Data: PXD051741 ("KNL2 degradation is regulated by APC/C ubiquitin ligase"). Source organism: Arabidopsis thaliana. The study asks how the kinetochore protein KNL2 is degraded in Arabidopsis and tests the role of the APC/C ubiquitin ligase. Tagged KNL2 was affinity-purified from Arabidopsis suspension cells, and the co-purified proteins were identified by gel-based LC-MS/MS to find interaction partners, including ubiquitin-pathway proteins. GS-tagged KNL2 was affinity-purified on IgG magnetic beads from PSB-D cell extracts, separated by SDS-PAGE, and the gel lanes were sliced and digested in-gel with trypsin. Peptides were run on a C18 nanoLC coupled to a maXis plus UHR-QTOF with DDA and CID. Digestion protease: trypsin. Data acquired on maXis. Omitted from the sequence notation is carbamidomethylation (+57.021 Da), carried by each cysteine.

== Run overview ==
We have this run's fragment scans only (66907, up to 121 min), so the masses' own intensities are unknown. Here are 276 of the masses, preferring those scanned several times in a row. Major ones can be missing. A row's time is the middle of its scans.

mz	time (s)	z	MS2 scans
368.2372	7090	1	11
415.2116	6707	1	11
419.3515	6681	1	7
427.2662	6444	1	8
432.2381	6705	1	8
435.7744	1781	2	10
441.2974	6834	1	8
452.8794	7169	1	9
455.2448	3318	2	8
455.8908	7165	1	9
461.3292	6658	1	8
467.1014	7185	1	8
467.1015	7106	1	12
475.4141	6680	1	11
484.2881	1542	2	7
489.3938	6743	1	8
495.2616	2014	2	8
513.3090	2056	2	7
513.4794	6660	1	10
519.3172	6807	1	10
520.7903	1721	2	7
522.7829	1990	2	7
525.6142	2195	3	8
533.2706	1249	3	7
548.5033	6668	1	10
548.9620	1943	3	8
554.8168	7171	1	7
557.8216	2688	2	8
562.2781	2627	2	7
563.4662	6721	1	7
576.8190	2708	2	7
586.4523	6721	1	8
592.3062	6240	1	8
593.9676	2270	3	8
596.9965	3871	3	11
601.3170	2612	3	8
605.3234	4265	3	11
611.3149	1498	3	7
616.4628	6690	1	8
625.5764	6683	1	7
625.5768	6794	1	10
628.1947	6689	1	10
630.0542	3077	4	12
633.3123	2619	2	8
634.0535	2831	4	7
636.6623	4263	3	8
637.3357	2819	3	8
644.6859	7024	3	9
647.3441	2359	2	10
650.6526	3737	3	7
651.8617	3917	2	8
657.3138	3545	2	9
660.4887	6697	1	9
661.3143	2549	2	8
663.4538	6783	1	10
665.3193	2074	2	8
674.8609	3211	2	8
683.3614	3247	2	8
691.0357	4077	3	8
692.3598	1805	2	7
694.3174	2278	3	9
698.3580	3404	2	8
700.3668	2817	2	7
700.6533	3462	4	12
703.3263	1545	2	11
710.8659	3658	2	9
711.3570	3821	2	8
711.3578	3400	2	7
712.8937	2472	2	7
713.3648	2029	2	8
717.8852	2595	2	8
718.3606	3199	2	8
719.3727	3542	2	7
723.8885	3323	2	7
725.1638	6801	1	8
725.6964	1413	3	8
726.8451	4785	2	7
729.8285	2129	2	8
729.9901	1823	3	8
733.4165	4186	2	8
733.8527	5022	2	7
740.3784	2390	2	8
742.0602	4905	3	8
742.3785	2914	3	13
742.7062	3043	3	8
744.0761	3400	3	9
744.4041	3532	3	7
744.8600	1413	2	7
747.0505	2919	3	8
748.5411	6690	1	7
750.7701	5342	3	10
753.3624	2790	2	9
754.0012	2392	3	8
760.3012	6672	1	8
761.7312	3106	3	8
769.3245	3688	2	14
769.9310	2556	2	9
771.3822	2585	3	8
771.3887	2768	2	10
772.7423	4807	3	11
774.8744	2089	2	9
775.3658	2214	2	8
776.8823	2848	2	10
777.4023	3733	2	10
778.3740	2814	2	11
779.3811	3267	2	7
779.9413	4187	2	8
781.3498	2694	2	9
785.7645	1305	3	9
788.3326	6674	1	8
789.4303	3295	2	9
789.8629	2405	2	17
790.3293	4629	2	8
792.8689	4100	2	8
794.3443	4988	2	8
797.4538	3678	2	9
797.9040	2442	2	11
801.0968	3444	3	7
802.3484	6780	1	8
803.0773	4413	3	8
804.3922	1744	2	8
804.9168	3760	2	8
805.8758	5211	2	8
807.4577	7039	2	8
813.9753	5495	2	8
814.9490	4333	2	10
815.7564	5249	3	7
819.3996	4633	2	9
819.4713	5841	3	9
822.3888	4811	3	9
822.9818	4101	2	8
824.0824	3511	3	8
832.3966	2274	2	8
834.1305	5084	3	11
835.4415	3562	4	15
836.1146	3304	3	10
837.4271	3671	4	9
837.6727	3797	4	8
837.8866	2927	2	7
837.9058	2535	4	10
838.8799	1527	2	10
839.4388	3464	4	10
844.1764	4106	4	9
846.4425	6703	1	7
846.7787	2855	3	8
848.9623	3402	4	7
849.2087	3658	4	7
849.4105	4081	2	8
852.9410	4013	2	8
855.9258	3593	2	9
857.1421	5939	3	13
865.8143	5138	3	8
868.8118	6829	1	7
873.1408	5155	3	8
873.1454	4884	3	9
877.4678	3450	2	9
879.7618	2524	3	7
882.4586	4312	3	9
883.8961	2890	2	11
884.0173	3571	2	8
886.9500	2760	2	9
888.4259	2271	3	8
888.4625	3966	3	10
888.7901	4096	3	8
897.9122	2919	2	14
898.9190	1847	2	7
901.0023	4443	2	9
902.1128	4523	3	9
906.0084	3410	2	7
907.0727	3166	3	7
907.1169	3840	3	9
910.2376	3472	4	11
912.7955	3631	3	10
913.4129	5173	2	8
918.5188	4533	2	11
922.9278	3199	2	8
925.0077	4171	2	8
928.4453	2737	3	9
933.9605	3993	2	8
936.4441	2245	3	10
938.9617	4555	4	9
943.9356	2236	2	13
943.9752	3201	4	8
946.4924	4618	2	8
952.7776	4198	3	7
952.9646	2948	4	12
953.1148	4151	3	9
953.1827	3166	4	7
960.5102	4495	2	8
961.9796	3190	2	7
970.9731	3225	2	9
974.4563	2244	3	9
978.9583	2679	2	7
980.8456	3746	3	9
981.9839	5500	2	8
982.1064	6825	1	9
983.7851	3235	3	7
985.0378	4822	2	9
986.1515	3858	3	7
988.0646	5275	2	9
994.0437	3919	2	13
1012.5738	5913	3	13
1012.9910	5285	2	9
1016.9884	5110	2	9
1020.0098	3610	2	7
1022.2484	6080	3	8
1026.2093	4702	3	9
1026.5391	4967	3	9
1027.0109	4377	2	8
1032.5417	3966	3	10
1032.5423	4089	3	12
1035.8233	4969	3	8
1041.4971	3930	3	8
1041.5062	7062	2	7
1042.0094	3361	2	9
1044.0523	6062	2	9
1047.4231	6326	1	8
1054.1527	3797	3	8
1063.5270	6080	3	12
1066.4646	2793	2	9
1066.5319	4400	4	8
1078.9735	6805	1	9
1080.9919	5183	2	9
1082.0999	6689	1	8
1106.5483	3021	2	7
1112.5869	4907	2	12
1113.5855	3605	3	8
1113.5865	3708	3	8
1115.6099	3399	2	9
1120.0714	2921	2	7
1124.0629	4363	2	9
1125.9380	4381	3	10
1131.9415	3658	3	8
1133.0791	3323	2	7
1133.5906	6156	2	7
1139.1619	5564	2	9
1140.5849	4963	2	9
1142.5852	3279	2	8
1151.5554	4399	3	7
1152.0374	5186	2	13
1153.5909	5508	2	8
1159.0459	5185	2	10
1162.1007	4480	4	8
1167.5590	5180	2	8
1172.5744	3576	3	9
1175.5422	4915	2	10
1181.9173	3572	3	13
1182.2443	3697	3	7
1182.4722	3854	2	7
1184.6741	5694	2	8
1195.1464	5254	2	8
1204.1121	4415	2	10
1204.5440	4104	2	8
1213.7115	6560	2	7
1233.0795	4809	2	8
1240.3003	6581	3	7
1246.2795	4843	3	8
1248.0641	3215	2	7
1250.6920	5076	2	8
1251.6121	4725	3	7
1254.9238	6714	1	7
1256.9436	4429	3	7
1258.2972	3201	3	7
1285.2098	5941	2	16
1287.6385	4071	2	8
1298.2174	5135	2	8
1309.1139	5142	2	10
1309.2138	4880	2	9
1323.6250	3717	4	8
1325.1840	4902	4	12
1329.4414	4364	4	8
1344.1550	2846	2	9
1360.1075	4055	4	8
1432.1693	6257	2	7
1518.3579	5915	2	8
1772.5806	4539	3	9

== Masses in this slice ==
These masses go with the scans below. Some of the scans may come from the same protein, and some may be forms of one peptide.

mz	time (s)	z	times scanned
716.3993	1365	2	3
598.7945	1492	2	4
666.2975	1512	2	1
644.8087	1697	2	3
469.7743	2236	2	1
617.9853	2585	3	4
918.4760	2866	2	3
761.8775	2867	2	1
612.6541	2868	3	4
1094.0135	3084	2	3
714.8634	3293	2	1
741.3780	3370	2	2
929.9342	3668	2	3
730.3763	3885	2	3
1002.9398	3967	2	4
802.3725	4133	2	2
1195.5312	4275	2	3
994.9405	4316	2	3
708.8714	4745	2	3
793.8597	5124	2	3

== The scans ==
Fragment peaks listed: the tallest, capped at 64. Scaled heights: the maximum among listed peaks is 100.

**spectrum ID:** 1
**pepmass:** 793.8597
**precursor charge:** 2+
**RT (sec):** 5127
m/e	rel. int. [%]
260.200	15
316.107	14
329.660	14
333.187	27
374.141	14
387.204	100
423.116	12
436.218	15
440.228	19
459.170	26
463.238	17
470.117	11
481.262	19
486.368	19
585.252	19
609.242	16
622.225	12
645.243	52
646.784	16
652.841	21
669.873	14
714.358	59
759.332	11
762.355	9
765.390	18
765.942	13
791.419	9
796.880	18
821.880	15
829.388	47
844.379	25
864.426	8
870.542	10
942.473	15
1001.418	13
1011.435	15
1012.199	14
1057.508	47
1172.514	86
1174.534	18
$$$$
Plausible peptides:
1. (pyro)-QFGVDDLDSFFSAR (90%)
Protein: J domain-containing protein (At1g21660, A0A178W8I1)
Assignments:
| m/z | ion |
|---|---|
| 333.187 | y3 |
| 459.170 | int(DDLD) |
| 463.238 | y4-NH3 |
| 645.243 | b6 |
| 714.358 | y6 |
| 829.388 | y7 |
| 942.473 | y8 |
| 1057.508 | y9 |
| 1172.514 | y10 |

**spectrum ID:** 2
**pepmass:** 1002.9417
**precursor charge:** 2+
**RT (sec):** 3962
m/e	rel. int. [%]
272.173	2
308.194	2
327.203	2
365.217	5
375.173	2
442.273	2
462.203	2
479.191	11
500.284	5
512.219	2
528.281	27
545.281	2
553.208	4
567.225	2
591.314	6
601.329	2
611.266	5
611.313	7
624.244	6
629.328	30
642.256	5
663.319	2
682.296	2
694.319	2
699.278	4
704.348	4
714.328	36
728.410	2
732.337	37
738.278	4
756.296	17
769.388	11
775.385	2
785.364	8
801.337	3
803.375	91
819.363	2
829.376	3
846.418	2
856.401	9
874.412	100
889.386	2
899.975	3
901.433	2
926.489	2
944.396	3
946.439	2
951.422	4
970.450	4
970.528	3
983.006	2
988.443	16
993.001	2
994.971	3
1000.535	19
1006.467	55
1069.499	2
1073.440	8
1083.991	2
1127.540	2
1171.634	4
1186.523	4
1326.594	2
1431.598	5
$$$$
Plausible peptides:
1. VGMSSIDELEDFAM(ox)GTMR (60%)
2. VGMSSIDELEDFAMGTM(ox)R (25%)
Same sequence; the site is what is uncertain.
Protein: J domain-containing protein (At1g21660, A0A178W8I1)
Assignments (top candidate):
| m/z | ion |
|---|---|
| 375.173 | b4 |
| 462.203 | b5 |
| 611.266 | y5 |
| 682.296 | y6 |
| 801.337 | b8-H2O |
| 819.363 | b8 |
| 829.376 | y7 |
| 944.396 | y8 |
| 1073.440 | y9 |
| 1186.523 | y10 |

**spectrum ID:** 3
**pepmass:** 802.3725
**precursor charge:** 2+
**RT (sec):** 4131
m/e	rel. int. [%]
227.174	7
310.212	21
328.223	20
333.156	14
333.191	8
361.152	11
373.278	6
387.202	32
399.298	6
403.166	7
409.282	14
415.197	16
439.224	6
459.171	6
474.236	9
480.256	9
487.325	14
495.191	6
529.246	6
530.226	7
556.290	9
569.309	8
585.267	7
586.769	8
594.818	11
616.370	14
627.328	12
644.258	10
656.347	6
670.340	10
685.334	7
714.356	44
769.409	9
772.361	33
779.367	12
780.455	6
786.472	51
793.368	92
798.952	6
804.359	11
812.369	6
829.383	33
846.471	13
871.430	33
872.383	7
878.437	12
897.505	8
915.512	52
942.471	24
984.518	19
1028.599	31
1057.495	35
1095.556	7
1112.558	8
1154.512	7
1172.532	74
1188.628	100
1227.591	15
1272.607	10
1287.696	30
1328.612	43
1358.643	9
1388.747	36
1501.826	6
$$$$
Compared with scan 1, the neutral mass is about 17.03 Da heavier. Recurring here: scan 1's y3, y6, y7, y8, y9 and y10.
Plausible peptides:
1. QFGVDDLDSFFSAR (99%)
Protein: J domain-containing protein (At1g21660, A0A178W8I1)
Assignments:
| m/z | ion |
|---|---|
| 333.156 | b3 |
| 333.191 | y3 |
| 415.197 | y7²⁺ |
| 459.171 | int(DDLD) |
| 480.256 | y4 |
| 529.246 | y9²⁺ |
| 530.226 | b5-NH3 |
| 586.769 | y10²⁺ |
| 627.328 | y5 |
| 644.258 | b6-H2O |
| 714.356 | y6 |
| 793.368 | p-H2O²⁺ |
| 812.369 | y7-NH3 |
| 829.383 | y7 |
| 872.383 | b8-H2O |
| 942.471 | y8 |
| 1057.495 | y9 |
| 1154.512 | y10-H2O |
| 1172.532 | y10 |
| 1328.612 | y12 |

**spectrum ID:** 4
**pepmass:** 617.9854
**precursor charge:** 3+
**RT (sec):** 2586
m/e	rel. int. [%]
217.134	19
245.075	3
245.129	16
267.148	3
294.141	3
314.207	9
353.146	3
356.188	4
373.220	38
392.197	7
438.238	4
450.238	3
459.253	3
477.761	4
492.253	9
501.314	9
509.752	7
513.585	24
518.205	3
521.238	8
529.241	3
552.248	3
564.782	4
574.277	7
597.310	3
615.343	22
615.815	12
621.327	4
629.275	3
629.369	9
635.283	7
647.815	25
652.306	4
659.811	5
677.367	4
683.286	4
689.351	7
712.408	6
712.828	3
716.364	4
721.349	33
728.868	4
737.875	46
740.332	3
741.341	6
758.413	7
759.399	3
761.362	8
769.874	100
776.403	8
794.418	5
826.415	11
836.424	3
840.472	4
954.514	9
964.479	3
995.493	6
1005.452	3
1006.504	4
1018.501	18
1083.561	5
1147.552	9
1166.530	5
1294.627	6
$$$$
Plausible peptides:
1. SIIPFFENQM(ox)QKPTR (99%)
Protein: Flowering locus K homology domain (FLK, Q9SR13)
Assignments:
| m/z | ion |
|---|---|
| 217.134 | int(PF-CO) |
| 245.129 | int(PF) |
| 314.207 | b3 |
| 356.188 | y3-NH3 |
| 373.220 | y3 |
| 392.197 | int(PFF) |
| 477.761 | y8-CH4SO²⁺ |
| 501.314 | y4 |
| 509.752 | y8²⁺ |
| 513.585 | y12³⁺ |
| 518.205 | int(NQM(ox)Q) |
| 521.238 | int(PFFE) |
| 574.277 | y9²⁺ |
| 615.815 | y10-CH4SO²⁺ |
| 629.369 | y5 |
| 635.283 | int(PFFEN) |
| 647.815 | y10²⁺ |
| 689.351 | y11-CH4SO²⁺ |
| 712.408 | y6-CH4SO |
| 712.828 | y11-NH3²⁺ |
| 721.349 | y11²⁺ |
| 737.875 | y12-CH4SO²⁺ |
| 761.362 | y12-NH3²⁺ |
| 769.874 | y12²⁺ |
| 776.403 | y6 |
| 794.418 | y13-CH4SO²⁺ |
| 826.415 | y13²⁺ |
| 840.472 | y7-CH4SO |
| 954.514 | y8-CH4SO |
| 1018.501 | y8 |
| 1147.552 | y9 |
| 1294.627 | y10 |

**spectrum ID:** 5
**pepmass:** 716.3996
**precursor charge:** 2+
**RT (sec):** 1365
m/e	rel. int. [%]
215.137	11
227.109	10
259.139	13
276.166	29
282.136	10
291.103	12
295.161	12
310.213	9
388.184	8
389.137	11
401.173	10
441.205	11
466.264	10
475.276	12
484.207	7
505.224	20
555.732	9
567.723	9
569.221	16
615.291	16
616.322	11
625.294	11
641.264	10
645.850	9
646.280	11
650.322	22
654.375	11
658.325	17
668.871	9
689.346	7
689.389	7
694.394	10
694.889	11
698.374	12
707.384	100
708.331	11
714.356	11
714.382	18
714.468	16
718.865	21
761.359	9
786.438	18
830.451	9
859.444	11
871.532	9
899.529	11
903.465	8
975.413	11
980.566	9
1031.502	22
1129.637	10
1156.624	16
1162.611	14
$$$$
Plausible peptides:
1. RLSGATVTIQETR (90%)
Protein: Flowering locus K homology domain (FLK, Q9SR13)
Assignments:
| m/z | ion |
|---|---|
| 259.139 | y2-NH3 |
| 276.166 | y2 |
| 388.184 | y3-NH3 |
| 707.384 | p-H2O²⁺ |
| 786.438 | b8 |
| 871.532 | a9 |
| 899.529 | b9 |
| 1156.624 | b11 |
| 1162.611 | y11 |

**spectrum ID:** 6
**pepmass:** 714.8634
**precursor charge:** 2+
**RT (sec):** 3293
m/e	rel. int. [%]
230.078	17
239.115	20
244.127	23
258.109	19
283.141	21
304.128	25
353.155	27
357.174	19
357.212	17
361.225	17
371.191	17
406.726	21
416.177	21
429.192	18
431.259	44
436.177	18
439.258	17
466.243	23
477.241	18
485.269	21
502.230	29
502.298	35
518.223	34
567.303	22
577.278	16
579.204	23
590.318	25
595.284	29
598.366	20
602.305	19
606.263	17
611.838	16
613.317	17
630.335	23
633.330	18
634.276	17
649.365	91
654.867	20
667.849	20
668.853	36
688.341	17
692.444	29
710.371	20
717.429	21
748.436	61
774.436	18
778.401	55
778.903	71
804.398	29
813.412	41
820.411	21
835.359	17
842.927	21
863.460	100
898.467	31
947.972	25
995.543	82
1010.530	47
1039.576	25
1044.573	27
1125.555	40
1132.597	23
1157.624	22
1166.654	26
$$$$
Plausible peptides:
1. VSNDFDVFAGLNK selected as M+3 (90%)
Protein: J domain-containing protein (At1g21660, A0A178W8I1)
Assignments:
| m/z | ion |
|---|---|
| 244.127 | y2-NH3 |
| 283.141 | b3-H2O |
| 357.212 | y3-NH3 |
| 416.177 | b4 |
| 431.259 | y4 |
| 485.269 | y5-NH3 |
| 502.298 | y5 |
| 649.365 | y6 |
| 748.436 | y7 |
| 863.460 | y8 |
| 1010.530 | y9 |
| 1125.555 | y10 |

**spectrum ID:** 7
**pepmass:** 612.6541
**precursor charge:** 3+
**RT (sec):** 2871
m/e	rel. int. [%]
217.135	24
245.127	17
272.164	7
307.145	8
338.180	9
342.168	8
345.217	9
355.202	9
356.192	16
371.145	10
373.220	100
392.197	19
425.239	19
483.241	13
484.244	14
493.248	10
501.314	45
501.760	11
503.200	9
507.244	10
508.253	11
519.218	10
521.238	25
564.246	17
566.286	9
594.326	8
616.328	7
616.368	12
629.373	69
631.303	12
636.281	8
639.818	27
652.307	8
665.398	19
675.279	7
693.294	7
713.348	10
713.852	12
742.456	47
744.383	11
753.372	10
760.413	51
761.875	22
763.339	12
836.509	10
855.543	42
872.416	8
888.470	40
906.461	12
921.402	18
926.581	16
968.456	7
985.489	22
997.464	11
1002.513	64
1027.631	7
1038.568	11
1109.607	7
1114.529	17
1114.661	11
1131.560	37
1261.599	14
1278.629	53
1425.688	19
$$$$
Relative to scan 4, the neutral mass is about 15.99 Da lighter. Recurring here: scan 4's y3, y4 and y5. Shifted by that mass, divided by the ion's charge: scan 4's y6 to 760.413, y8 to 1002.513, y8²⁺ to 501.760, y9 to 1131.560, y9²⁺ to 566.286.
Plausible peptides:
1. SIIPFFENQMQKPTR (99%)
Protein: Flowering locus K homology domain (FLK, Q9SR13)
Assignments:
| m/z | ion |
|---|---|
| 217.135 | int(PF-CO) |
| 245.127 | int(PF) |
| 356.192 | y3-NH3 |
| 373.220 | y3 |
| 392.197 | int(PFF) |
| 493.248 | y8-NH3²⁺ |
| 501.314 | y4 |
| 501.760 | y8²⁺ |
| 508.253 | y12³⁺ |
| 519.218 | int(FENQ) |
| 521.238 | int(PFFE) |
| 566.286 | y9²⁺ |
| 629.373 | y5 |
| 631.303 | y10-NH3²⁺ |
| 639.818 | y10²⁺ |
| 713.348 | y11²⁺ |
| 713.852 | y11²⁺ 13C |
| 760.413 | y6 |
| 761.875 | y12²⁺ |
| 763.339 | int(PFFENQ) |
| 888.470 | y7 |
| 985.489 | y8-NH3 |
| 1002.513 | y8 |
| 1114.529 | y9-NH3 |
| 1131.560 | y9 |
| 1261.599 | y10-NH3 |
| 1278.629 | y10 |
| 1425.688 | y11 |

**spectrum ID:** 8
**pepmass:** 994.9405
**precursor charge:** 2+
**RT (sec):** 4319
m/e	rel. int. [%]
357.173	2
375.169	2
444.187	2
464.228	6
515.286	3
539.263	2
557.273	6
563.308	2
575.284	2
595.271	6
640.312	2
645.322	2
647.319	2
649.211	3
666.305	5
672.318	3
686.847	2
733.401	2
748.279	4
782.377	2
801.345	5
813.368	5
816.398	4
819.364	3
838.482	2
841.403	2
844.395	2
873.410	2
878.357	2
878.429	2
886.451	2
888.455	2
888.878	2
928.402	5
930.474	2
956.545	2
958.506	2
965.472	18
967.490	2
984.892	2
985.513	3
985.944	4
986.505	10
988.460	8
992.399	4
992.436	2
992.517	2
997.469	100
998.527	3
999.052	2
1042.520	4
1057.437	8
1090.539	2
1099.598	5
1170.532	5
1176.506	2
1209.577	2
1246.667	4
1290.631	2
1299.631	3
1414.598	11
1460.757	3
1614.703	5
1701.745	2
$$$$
Plausible peptides:
1. VGMSSIDELEDFAMGTMR (99%)
Protein: J domain-containing protein (At1g21660, A0A178W8I1)
Assignments:
| m/z | ion |
|---|---|
| 375.169 | b4 |
| 444.187 | b5-H2O |
| 464.228 | y4 |
| 557.273 | b6-H2O |
| 575.284 | b6 |
| 595.271 | y5 |
| 666.305 | y6 |
| 801.345 | b8-H2O |
| 813.368 | y7 |
| 819.364 | b8 |
| 928.402 | y8 |
| 985.944 | p-H2O²⁺ |
| 1057.437 | y9 |
| 1170.532 | y10 |
| 1176.506 | b11 |
| 1414.598 | y12 |
| 1614.703 | y14 |
| 1701.745 | y15 |

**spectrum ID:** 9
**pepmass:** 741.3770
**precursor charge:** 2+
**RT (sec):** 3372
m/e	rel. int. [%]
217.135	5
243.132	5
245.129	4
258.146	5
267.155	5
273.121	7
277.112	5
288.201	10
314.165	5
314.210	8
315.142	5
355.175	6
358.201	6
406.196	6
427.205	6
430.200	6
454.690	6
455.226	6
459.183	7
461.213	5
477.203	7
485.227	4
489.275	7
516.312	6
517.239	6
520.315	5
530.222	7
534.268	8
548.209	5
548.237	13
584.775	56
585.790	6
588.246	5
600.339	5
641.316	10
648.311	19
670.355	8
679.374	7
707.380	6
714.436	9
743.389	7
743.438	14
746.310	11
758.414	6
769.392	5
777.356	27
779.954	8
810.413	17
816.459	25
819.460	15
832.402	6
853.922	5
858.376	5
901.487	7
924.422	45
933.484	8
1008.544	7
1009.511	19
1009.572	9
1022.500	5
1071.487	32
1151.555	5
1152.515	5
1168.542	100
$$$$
Compared with scan 7, this peptide measures about 354.20 Da lighter. Shifted by that mass: that scan's y7 to 534.268 (y4 here), y8 to 648.311 (y5 here), y9 to 777.356 (y6 here), y10 to 924.422 (y7 here), y11 to 1071.487 (y8 here).
Plausible peptides:
1. SIIPFFENQMQK (99%)
Protein: Flowering locus K homology domain (FLK, Q9SR13)
Assignments:
| m/z | ion |
|---|---|
| 217.135 | int(PF-CO) |
| 245.129 | int(PF) |
| 258.146 | y2-NH3 |
| 314.210 | b3 |
| 517.239 | y4-NH3 |
| 534.268 | y4 |
| 584.775 | y9²⁺ |
| 641.316 | y10²⁺ |
| 648.311 | y5 |
| 777.356 | y6 |
| 924.422 | y7 |
| 1071.487 | y8 |
| 1168.542 | y9 |

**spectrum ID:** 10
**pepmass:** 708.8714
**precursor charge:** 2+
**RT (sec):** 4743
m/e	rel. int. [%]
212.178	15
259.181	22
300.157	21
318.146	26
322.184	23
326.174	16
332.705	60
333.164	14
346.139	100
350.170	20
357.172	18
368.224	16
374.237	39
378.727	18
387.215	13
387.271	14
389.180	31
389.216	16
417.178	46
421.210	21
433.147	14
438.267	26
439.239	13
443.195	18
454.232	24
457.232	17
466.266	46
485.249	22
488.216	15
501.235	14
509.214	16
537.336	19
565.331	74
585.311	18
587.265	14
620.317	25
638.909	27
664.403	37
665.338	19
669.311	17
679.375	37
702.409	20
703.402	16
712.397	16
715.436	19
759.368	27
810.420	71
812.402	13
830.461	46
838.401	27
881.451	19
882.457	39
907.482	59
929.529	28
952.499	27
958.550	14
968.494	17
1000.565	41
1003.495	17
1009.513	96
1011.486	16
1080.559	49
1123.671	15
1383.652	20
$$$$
Plausible peptides:
1. (pyro)-QYAAAVDDLLGLGK (90%)
Protein: J domain-containing protein (At1g21660, A0A178W8I1)
Assignments:
| m/z | ion |
|---|---|
| 318.146 | a3 |
| 346.139 | b3 |
| 374.237 | y4 |
| 389.180 | a4 |
| 417.178 | b4 |
| 457.232 | int(DDLL) |
| 488.216 | b5 |
| 715.436 | y7 |
| 830.461 | y8 |
| 929.529 | y9 |
| 1000.565 | y10 |

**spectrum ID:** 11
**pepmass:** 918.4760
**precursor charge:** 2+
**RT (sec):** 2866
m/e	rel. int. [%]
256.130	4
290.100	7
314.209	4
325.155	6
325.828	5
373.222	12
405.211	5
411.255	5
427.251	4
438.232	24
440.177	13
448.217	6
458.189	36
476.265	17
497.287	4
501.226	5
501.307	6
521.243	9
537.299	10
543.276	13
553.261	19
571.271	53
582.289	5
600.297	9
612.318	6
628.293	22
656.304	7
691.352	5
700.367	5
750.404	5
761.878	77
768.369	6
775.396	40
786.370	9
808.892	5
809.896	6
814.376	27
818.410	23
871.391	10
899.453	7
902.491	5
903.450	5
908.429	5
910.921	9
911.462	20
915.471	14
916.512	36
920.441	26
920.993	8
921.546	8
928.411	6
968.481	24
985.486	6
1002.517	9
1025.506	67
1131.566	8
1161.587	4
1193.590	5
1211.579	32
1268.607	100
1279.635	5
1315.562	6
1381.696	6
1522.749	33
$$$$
The same neutral mass as scan 7, in a different charge state and at about the same time. Shared peaks include scan 7's y3, y4, y8, y9 and y12²⁺.
Plausible peptides:
1. SIIPFFENQMQKPTR (99%)
Protein: Flowering locus K homology domain (FLK, Q9SR13)
Assignments:
| m/z | ion |
|---|---|
| 314.209 | b3 |
| 373.222 | y3 |
| 411.255 | b4 |
| 501.307 | y4 |
| 761.878 | y12²⁺ |
| 809.896 | y13-NH3²⁺ |
| 818.410 | y13²⁺ |
| 985.486 | y8-NH3 |
| 1002.517 | y8 |
| 1131.566 | y9 |
| 1522.749 | y12 |

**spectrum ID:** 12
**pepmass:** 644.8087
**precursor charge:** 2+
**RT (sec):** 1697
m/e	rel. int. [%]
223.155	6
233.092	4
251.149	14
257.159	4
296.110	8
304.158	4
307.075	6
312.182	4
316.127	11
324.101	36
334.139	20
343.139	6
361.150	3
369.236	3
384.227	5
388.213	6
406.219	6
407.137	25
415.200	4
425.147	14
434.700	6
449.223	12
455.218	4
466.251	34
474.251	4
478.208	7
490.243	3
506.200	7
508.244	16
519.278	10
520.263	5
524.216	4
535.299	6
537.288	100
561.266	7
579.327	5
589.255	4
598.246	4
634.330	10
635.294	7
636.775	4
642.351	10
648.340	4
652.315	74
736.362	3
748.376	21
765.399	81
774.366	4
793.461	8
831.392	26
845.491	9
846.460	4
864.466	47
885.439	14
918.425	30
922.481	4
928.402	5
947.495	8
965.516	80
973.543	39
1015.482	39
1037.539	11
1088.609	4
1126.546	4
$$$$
Plausible peptides:
1. SWSYRSSCKK (90%)
Protein: Cysteine/Histidine-rich C1 domain family protein (At2g16050, F4IJF7)
Assignments:
| m/z | ion |
|---|---|
| 343.139 | b3-H2O |
| 361.150 | b3 |
| 506.200 | b4-H2O |
| 508.244 | y8²⁺ |
| 524.216 | b4 |
| 748.376 | y6-NH3 |
| 765.399 | y6 |
| 1015.482 | y8 |

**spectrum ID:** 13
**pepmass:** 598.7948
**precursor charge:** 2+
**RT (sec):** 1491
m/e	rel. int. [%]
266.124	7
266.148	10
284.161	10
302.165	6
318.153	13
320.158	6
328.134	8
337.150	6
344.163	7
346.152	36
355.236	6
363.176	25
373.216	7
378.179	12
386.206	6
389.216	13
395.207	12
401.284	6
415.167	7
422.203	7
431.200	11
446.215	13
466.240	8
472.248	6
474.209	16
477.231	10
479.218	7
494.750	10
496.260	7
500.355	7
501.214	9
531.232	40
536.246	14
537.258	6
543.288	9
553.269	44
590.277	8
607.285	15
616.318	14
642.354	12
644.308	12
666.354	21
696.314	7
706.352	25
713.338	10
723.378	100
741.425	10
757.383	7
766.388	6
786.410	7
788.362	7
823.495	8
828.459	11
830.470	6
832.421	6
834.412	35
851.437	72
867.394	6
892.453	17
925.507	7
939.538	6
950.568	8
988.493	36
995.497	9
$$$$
Plausible peptides:
1. (pyro)-QPHQGISAYGR (99%)
Protein: Flowering locus K homology domain (FLK, Q9SR13)
Assignments:
| m/z | ion |
|---|---|
| 266.124 | b5²⁺ |
| 318.153 | a3 |
| 346.152 | b3 |
| 363.176 | int(PHQ) |
| 378.179 | y3-NH3 |
| 386.206 | int(QGIS) |
| 395.207 | y3 |
| 446.215 | a4 |
| 466.240 | y4 |
| 474.209 | b4 |
| 494.750 | y9²⁺ |
| 531.232 | b5 |
| 536.246 | y5-NH3 |
| 553.269 | y5 |
| 590.277 | p-NH3²⁺ |
| 616.318 | a6 |
| 644.308 | b6 |
| 666.354 | y6 |
| 706.352 | y7-NH3 |
| 713.338 | b7-H2O |
| 723.378 | y7 |
| 834.412 | y8-NH3 |
| 851.437 | y8 |
| 988.493 | y9 |

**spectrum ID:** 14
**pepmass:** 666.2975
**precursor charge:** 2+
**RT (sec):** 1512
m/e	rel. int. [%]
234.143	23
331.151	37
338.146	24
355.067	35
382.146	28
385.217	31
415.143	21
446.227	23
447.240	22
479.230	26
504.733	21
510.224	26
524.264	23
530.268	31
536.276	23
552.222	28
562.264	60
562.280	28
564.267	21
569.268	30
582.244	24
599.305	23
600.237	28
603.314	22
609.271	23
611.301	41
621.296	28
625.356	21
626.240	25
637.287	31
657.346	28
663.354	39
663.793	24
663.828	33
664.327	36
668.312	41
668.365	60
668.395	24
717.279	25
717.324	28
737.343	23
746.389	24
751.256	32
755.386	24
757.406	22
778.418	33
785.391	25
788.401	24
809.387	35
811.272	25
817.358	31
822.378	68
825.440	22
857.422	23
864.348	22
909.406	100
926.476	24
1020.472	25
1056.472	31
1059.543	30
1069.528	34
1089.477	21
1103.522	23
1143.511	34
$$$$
Plausible peptides:
1. STSFSSNSSWNK (99%)
Protein: J domain-containing protein (At1g21660, A0A178W8I1)
Assignments:
| m/z | ion |
|---|---|
| 447.240 | y3 |
| 510.224 | b5 |
| 621.296 | y5 |
| 717.324 | y6-H2O |
| 822.378 | y7 |
| 909.406 | y8 |
| 1056.472 | y9 |
| 1143.511 | y10 |

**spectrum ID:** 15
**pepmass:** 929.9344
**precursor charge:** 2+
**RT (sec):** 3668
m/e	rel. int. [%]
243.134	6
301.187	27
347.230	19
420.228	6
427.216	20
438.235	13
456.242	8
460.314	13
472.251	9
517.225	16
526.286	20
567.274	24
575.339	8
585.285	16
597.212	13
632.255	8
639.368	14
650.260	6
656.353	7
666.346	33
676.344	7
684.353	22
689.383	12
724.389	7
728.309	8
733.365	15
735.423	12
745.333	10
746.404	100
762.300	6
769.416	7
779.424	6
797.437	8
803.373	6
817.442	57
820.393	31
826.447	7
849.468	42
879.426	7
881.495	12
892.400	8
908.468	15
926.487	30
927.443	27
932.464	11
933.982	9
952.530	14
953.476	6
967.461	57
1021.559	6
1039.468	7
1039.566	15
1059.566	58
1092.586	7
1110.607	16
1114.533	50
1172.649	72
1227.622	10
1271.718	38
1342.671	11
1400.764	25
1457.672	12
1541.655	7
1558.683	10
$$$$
Plausible peptides:
1. SSLNDDLFFSNFGNPGK (99%)
Protein: J domain-containing protein (At1g21660, A0A178W8I1)
Assignments:
| m/z | ion |
|---|---|
| 301.187 | y3 |
| 472.251 | y5 |
| 517.225 | b5 |
| 632.255 | b6 |
| 728.309 | b7-NH3 |
| 733.365 | y7 |
| 745.333 | b7 |
| 803.373 | y8-NH3 |
| 820.393 | y8 |
| 892.400 | b8 |
| 967.461 | y9 |
| 1039.468 | b9 |
| 1114.533 | y10 |
| 1227.622 | y11 |
| 1457.672 | y13 |
| 1541.655 | b14-NH3 |
| 1558.683 | b14 |
Likely interfering peptide: SAPSLEVLELAGNDITVK/2 at m/z 928.50, with y3 347.230, y4 460.314, y5 575.339, b6 585.285, b7 684.353, y6 689.383, y7 746.404, b8 797.437, y8 817.442, b9 926.487, b10 1039.566, y10 1059.566, b11 1110.607, y11 1172.649, y12 1271.718, y13 1400.764

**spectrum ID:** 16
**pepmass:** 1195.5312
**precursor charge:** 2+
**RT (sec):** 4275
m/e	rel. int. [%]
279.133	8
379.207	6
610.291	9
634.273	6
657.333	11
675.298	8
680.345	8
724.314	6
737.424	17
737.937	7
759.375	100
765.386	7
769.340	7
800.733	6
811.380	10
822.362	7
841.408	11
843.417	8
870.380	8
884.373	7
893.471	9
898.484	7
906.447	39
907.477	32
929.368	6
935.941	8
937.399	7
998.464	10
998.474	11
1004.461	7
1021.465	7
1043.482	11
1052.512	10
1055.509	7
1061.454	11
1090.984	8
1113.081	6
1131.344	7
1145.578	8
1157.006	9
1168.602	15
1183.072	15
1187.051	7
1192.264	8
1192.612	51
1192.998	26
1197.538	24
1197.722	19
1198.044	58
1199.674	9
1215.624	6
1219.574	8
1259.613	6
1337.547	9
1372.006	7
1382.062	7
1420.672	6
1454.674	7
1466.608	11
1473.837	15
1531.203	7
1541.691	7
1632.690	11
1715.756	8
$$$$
Plausible peptides:
1. DSTNGSLFDGDDIFFPANSTNR (90%)
Protein: J domain-containing protein (At1g21660, A0A178W8I1)
Assignments:
| m/z | ion |
|---|---|
| 675.298 | b7 |
| 759.375 | y7 |
| 822.362 | b8 |
| 906.447 | y8 |
| 937.399 | b9 |
| 1337.547 | b13 |
| 1466.608 | b14-H2O |
| 1715.756 | y15 |

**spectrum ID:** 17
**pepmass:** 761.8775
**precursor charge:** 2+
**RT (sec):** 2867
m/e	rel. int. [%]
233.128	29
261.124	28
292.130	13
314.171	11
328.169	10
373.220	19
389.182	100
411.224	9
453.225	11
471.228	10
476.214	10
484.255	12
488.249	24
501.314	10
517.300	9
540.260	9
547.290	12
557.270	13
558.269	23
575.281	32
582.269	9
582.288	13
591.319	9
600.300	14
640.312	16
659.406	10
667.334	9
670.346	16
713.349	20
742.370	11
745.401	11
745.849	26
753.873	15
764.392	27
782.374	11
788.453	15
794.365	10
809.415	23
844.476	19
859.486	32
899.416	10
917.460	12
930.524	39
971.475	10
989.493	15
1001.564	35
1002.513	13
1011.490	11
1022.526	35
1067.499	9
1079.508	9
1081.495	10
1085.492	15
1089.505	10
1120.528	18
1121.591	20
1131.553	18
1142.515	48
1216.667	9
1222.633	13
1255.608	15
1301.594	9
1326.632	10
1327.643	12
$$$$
Compared with scan 11, the neutral mass is about 313.20 Da lighter. Recurring here: scan 11's y3, y4, y8 and y9.
Plausible peptides:
1. PFFENQMQKPTR (75%)
Protein: Flowering locus K homology domain (FLK, Q9SR13), if the peptide is right
Assignments:
| m/z | ion |
|---|---|
| 373.220 | y3 |
| 501.314 | y4 |
| 713.349 | y11²⁺ |
| 1002.513 | y8 |
| 1131.553 | y9 |

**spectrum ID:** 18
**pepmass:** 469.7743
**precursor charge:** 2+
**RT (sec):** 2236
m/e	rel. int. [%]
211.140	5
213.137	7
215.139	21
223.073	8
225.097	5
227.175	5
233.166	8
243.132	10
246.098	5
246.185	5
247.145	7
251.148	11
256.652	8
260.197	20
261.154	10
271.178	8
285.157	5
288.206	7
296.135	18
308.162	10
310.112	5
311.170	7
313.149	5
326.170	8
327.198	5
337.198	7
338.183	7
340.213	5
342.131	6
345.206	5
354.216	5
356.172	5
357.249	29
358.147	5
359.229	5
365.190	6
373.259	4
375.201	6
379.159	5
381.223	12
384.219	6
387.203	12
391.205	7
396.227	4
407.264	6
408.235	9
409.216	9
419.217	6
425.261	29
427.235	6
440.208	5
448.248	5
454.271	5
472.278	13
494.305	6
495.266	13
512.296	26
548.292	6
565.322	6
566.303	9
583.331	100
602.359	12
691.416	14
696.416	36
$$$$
Plausible peptides:
1. ELIASHLR (98%)
Protein: Flowering locus K homology domain (FLK, Q9SR13)
Assignments:
| m/z | ion |
|---|---|
| 215.139 | a2 |
| 225.097 | int(SH) |
| 227.175 | int(LI) |
| 243.132 | b2 |
| 251.148 | int(HL) |
| 256.652 | y4²⁺ |
| 271.178 | y2-NH3 |
| 288.206 | y2 |
| 296.135 | int(ASH) |
| 326.170 | b6²⁺ |
| 338.183 | int(SHL) |
| 408.235 | y3-NH3 |
| 425.261 | y3 |
| 495.266 | y4-NH3 |
| 512.296 | y4 |
| 565.322 | y5-H2O |
| 566.303 | y5-NH3 |
| 583.331 | y5 |
| 696.416 | y6 |

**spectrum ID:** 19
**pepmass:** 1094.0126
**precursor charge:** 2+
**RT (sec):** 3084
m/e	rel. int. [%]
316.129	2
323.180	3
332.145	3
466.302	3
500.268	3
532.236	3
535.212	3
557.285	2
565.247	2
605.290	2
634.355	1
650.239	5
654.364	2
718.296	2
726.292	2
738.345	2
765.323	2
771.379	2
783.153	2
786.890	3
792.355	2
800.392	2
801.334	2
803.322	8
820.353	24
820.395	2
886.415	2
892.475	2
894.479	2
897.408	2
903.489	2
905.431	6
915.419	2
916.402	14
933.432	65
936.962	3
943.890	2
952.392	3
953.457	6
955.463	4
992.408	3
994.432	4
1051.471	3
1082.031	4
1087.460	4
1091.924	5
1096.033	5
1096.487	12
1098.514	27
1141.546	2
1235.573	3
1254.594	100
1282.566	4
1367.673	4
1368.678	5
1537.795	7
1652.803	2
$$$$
Plausible peptides:
1. NEAGYDGLIPGFGGSTQTTSSK (90%)
Protein: J domain-containing protein (At1g21660, A0A178W8I1)
Assignments:
| m/z | ion |
|---|---|
| 535.212 | b5 |
| 650.239 | b6 |
| 792.355 | a8 |
| 803.322 | b8-NH3 |
| 820.353 | b8 |
| 905.431 | a9 |
| 915.419 | b9-H2O |
| 916.402 | b9-NH3 |
| 933.432 | b9 |
| 936.962 | y19²⁺ |
| 953.457 | y10 |
| 1254.594 | y13 |
| 1367.673 | y14 |
| 1368.678 | y14 13C |
| 1537.795 | y16 |
| 1652.803 | y17 |

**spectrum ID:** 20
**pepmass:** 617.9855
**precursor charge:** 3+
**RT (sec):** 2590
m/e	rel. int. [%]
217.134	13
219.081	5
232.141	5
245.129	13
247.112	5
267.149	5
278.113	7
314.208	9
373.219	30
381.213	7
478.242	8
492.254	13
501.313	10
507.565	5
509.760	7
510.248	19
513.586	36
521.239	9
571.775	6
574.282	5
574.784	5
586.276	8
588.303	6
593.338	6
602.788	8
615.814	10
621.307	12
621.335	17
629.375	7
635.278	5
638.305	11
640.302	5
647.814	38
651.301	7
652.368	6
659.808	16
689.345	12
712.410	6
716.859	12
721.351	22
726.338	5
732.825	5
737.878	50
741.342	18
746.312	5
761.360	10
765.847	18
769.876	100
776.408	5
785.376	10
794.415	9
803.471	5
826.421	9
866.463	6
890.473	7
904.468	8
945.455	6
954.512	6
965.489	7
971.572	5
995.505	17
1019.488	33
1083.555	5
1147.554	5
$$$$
The same precursor as scan 4 and at about the same time. Recurring here: scan 4's y8²⁺, y9, y9²⁺, y10²⁺, y11²⁺, y12²⁺, y12³⁺ and y13²⁺.
Plausible peptides:
1. SIIPFFENQM(ox)QKPTR (99%)
Protein: Flowering locus K homology domain (FLK, Q9SR13)
Assignments:
| m/z | ion |
|---|---|
| 314.208 | b3 |
| 373.219 | y3 |
| 501.313 | y4 |
| 509.760 | y8²⁺ |
| 513.586 | y12³⁺ |
| 521.239 | int(PFFE) |
| 574.282 | y9²⁺ |
| 574.784 | y9²⁺ 13C |
| 615.814 | y10-CH4SO²⁺ |
| 629.375 | y5 |
| 647.814 | y10²⁺ |
| 689.345 | y11-CH4SO²⁺ |
| 712.410 | y6-CH4SO |
| 721.351 | y11²⁺ |
| 737.878 | y12-CH4SO²⁺ |
| 761.360 | y12-NH3²⁺ |
| 769.876 | y12²⁺ |
| 776.408 | y6 |
| 794.415 | y13-CH4SO²⁺ |
| 826.421 | y13²⁺ |
| 904.468 | y7 |
| 954.512 | y8-CH4SO |
| 1083.555 | y9-CH4SO |
| 1147.554 | y9 |

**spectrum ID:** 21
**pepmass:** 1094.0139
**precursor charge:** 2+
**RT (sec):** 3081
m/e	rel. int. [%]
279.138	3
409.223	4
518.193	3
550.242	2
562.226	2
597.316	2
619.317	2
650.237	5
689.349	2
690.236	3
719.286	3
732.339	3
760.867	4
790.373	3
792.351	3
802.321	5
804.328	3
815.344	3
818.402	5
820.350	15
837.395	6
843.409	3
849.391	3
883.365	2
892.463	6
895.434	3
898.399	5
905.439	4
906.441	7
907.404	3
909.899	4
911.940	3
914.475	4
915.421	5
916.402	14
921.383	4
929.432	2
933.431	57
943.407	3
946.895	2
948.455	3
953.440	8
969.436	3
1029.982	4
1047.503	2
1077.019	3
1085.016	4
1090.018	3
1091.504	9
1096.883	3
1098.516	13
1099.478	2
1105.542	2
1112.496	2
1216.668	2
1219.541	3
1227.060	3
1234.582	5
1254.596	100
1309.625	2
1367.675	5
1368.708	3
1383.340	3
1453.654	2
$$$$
Same precursor as scan 19 and at about the same time. Shared peaks include that scan's b6, b8, b9, y10, y13 and y14.
Plausible peptides:
1. NEAGYDGLIPGFGGSTQTTSSK (60%)
Protein: J domain-containing protein (At1g21660, A0A178W8I1), if the peptide is right
Assignments:
| m/z | ion |
|---|---|
| 518.193 | b5-NH3 |
| 650.237 | b6 |
| 690.236 | b7-NH3 |
| 792.351 | a8 |
| 802.321 | b8-H2O |
| 818.402 | y17-NH3²⁺ |
| 820.350 | b8 |
| 905.439 | a9 |
| 915.421 | b9-H2O |
| 916.402 | b9-NH3 |
| 933.431 | b9 |
| 953.440 | y10 |
| 1085.016 | p-H2O²⁺ |
| 1234.582 | b12 |
| 1254.596 | y13 |
| 1367.675 | y14 |

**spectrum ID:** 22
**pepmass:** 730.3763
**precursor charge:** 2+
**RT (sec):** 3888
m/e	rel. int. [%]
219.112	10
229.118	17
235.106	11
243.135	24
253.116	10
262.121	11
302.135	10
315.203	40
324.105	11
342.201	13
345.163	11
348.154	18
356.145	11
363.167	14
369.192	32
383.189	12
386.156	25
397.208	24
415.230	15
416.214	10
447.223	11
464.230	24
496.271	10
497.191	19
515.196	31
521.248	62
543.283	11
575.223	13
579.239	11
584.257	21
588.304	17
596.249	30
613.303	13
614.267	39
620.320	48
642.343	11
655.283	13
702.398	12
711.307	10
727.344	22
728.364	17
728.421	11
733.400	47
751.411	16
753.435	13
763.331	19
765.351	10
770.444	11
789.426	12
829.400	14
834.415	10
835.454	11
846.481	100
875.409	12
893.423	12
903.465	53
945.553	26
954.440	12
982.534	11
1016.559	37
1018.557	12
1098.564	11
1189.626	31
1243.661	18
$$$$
Plausible peptides: unknown

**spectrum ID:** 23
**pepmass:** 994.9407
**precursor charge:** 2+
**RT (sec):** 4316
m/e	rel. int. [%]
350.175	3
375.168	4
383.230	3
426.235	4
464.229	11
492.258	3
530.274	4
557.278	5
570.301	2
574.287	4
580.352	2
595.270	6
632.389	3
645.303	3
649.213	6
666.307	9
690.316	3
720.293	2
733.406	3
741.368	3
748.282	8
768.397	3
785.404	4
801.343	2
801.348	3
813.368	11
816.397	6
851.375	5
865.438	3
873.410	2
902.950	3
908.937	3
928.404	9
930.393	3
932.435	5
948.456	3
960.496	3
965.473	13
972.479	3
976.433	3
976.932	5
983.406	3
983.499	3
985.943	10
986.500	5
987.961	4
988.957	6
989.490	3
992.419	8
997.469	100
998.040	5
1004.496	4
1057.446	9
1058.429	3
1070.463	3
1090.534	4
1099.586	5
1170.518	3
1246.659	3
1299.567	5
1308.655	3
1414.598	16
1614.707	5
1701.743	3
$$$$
Same precursor as scan 8 and at about the same time. Recurring here: that scan's y6, y7, y8, y9, y10, y12, y14 and y15.
Plausible peptides:
1. VGMSSIDELEDFAMGTMR (99%)
Protein: J domain-containing protein (At1g21660, A0A178W8I1)
Assignments:
| m/z | ion |
|---|---|
| 375.168 | b4 |
| 464.229 | y4 |
| 557.278 | b6-H2O |
| 595.270 | y5 |
| 666.307 | y6 |
| 690.316 | b7 |
| 801.343 | b8-H2O |
| 813.368 | y7 |
| 851.375 | y15²⁺ |
| 928.404 | y8 |
| 932.435 | b9 |
| 985.943 | p-H2O²⁺ |
| 1057.446 | y9 |
| 1170.518 | y10 |
| 1299.567 | y11 |
| 1414.598 | y12 |
| 1614.707 | y14 |
| 1701.743 | y15 |

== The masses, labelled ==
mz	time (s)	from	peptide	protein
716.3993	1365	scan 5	RLSGATVTIQETR	FLK
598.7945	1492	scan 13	(pyro)-QPHQGISAYGR	FLK
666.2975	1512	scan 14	STSFSSNSSWNK	J domain-containing protein (A0A178W8I1)
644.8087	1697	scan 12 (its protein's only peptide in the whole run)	SWSYRSSCKK	Cysteine/Histidine-rich C1 domain family protein (F4IJF7) (rests on one peptide)
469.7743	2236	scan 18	ELIASHLR	FLK
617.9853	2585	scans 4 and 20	SIIPFFENQM(ox)QKPTR	FLK
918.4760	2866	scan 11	SIIPFFENQMQKPTR	FLK
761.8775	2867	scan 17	PFFENQMQKPTR (uncertain)	FLK, if the peptide is right
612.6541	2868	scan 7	SIIPFFENQMQKPTR	FLK
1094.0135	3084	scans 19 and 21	NEAGYDGLIPGFGGSTQTTSSK	J domain-containing protein (A0A178W8I1)
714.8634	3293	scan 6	VSNDFDVFAGLNK selected as M+3	J domain-containing protein (A0A178W8I1)
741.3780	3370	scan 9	SIIPFFENQMQK	FLK
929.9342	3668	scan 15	SSLNDDLFFSNFGNPGK	J domain-containing protein (A0A178W8I1)
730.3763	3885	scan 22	unknown	-
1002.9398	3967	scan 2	VGMSSIDELEDFAM(ox)GTMR (site uncertain)	J domain-containing protein (A0A178W8I1)
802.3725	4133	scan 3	QFGVDDLDSFFSAR	J domain-containing protein (A0A178W8I1)
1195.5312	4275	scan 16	DSTNGSLFDGDDIFFPANSTNR	J domain-containing protein (A0A178W8I1)
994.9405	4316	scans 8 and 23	VGMSSIDELEDFAMGTMR	J domain-containing protein (A0A178W8I1)
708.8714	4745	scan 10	(pyro)-QYAAAVDDLLGLGK	J domain-containing protein (A0A178W8I1)
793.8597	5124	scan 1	(pyro)-QFGVDDLDSFFSAR	J domain-containing protein (A0A178W8I1)

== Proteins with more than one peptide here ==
- Scans 1, 2, 3, 6, 8, 10, 14, 15, 16, 19 and 23: 8 peptides of J domain-containing protein (At1g21660, A0A178W8I1). These scans cover residues 49-82, 84-96, 106-122, 160-195, 263-280 and 304-317 of its 523 residues. Scan 21 may belong here too.
- Scans 4, 5, 7, 9, 11, 13, 18 and 20: 5 peptides of Flowering locus K homology domain (FLK, Q9SR13). These scans cover residues 343-350, 357-371, 429-439 and 485-497 of its 577 residues. Scan 17 may belong here too.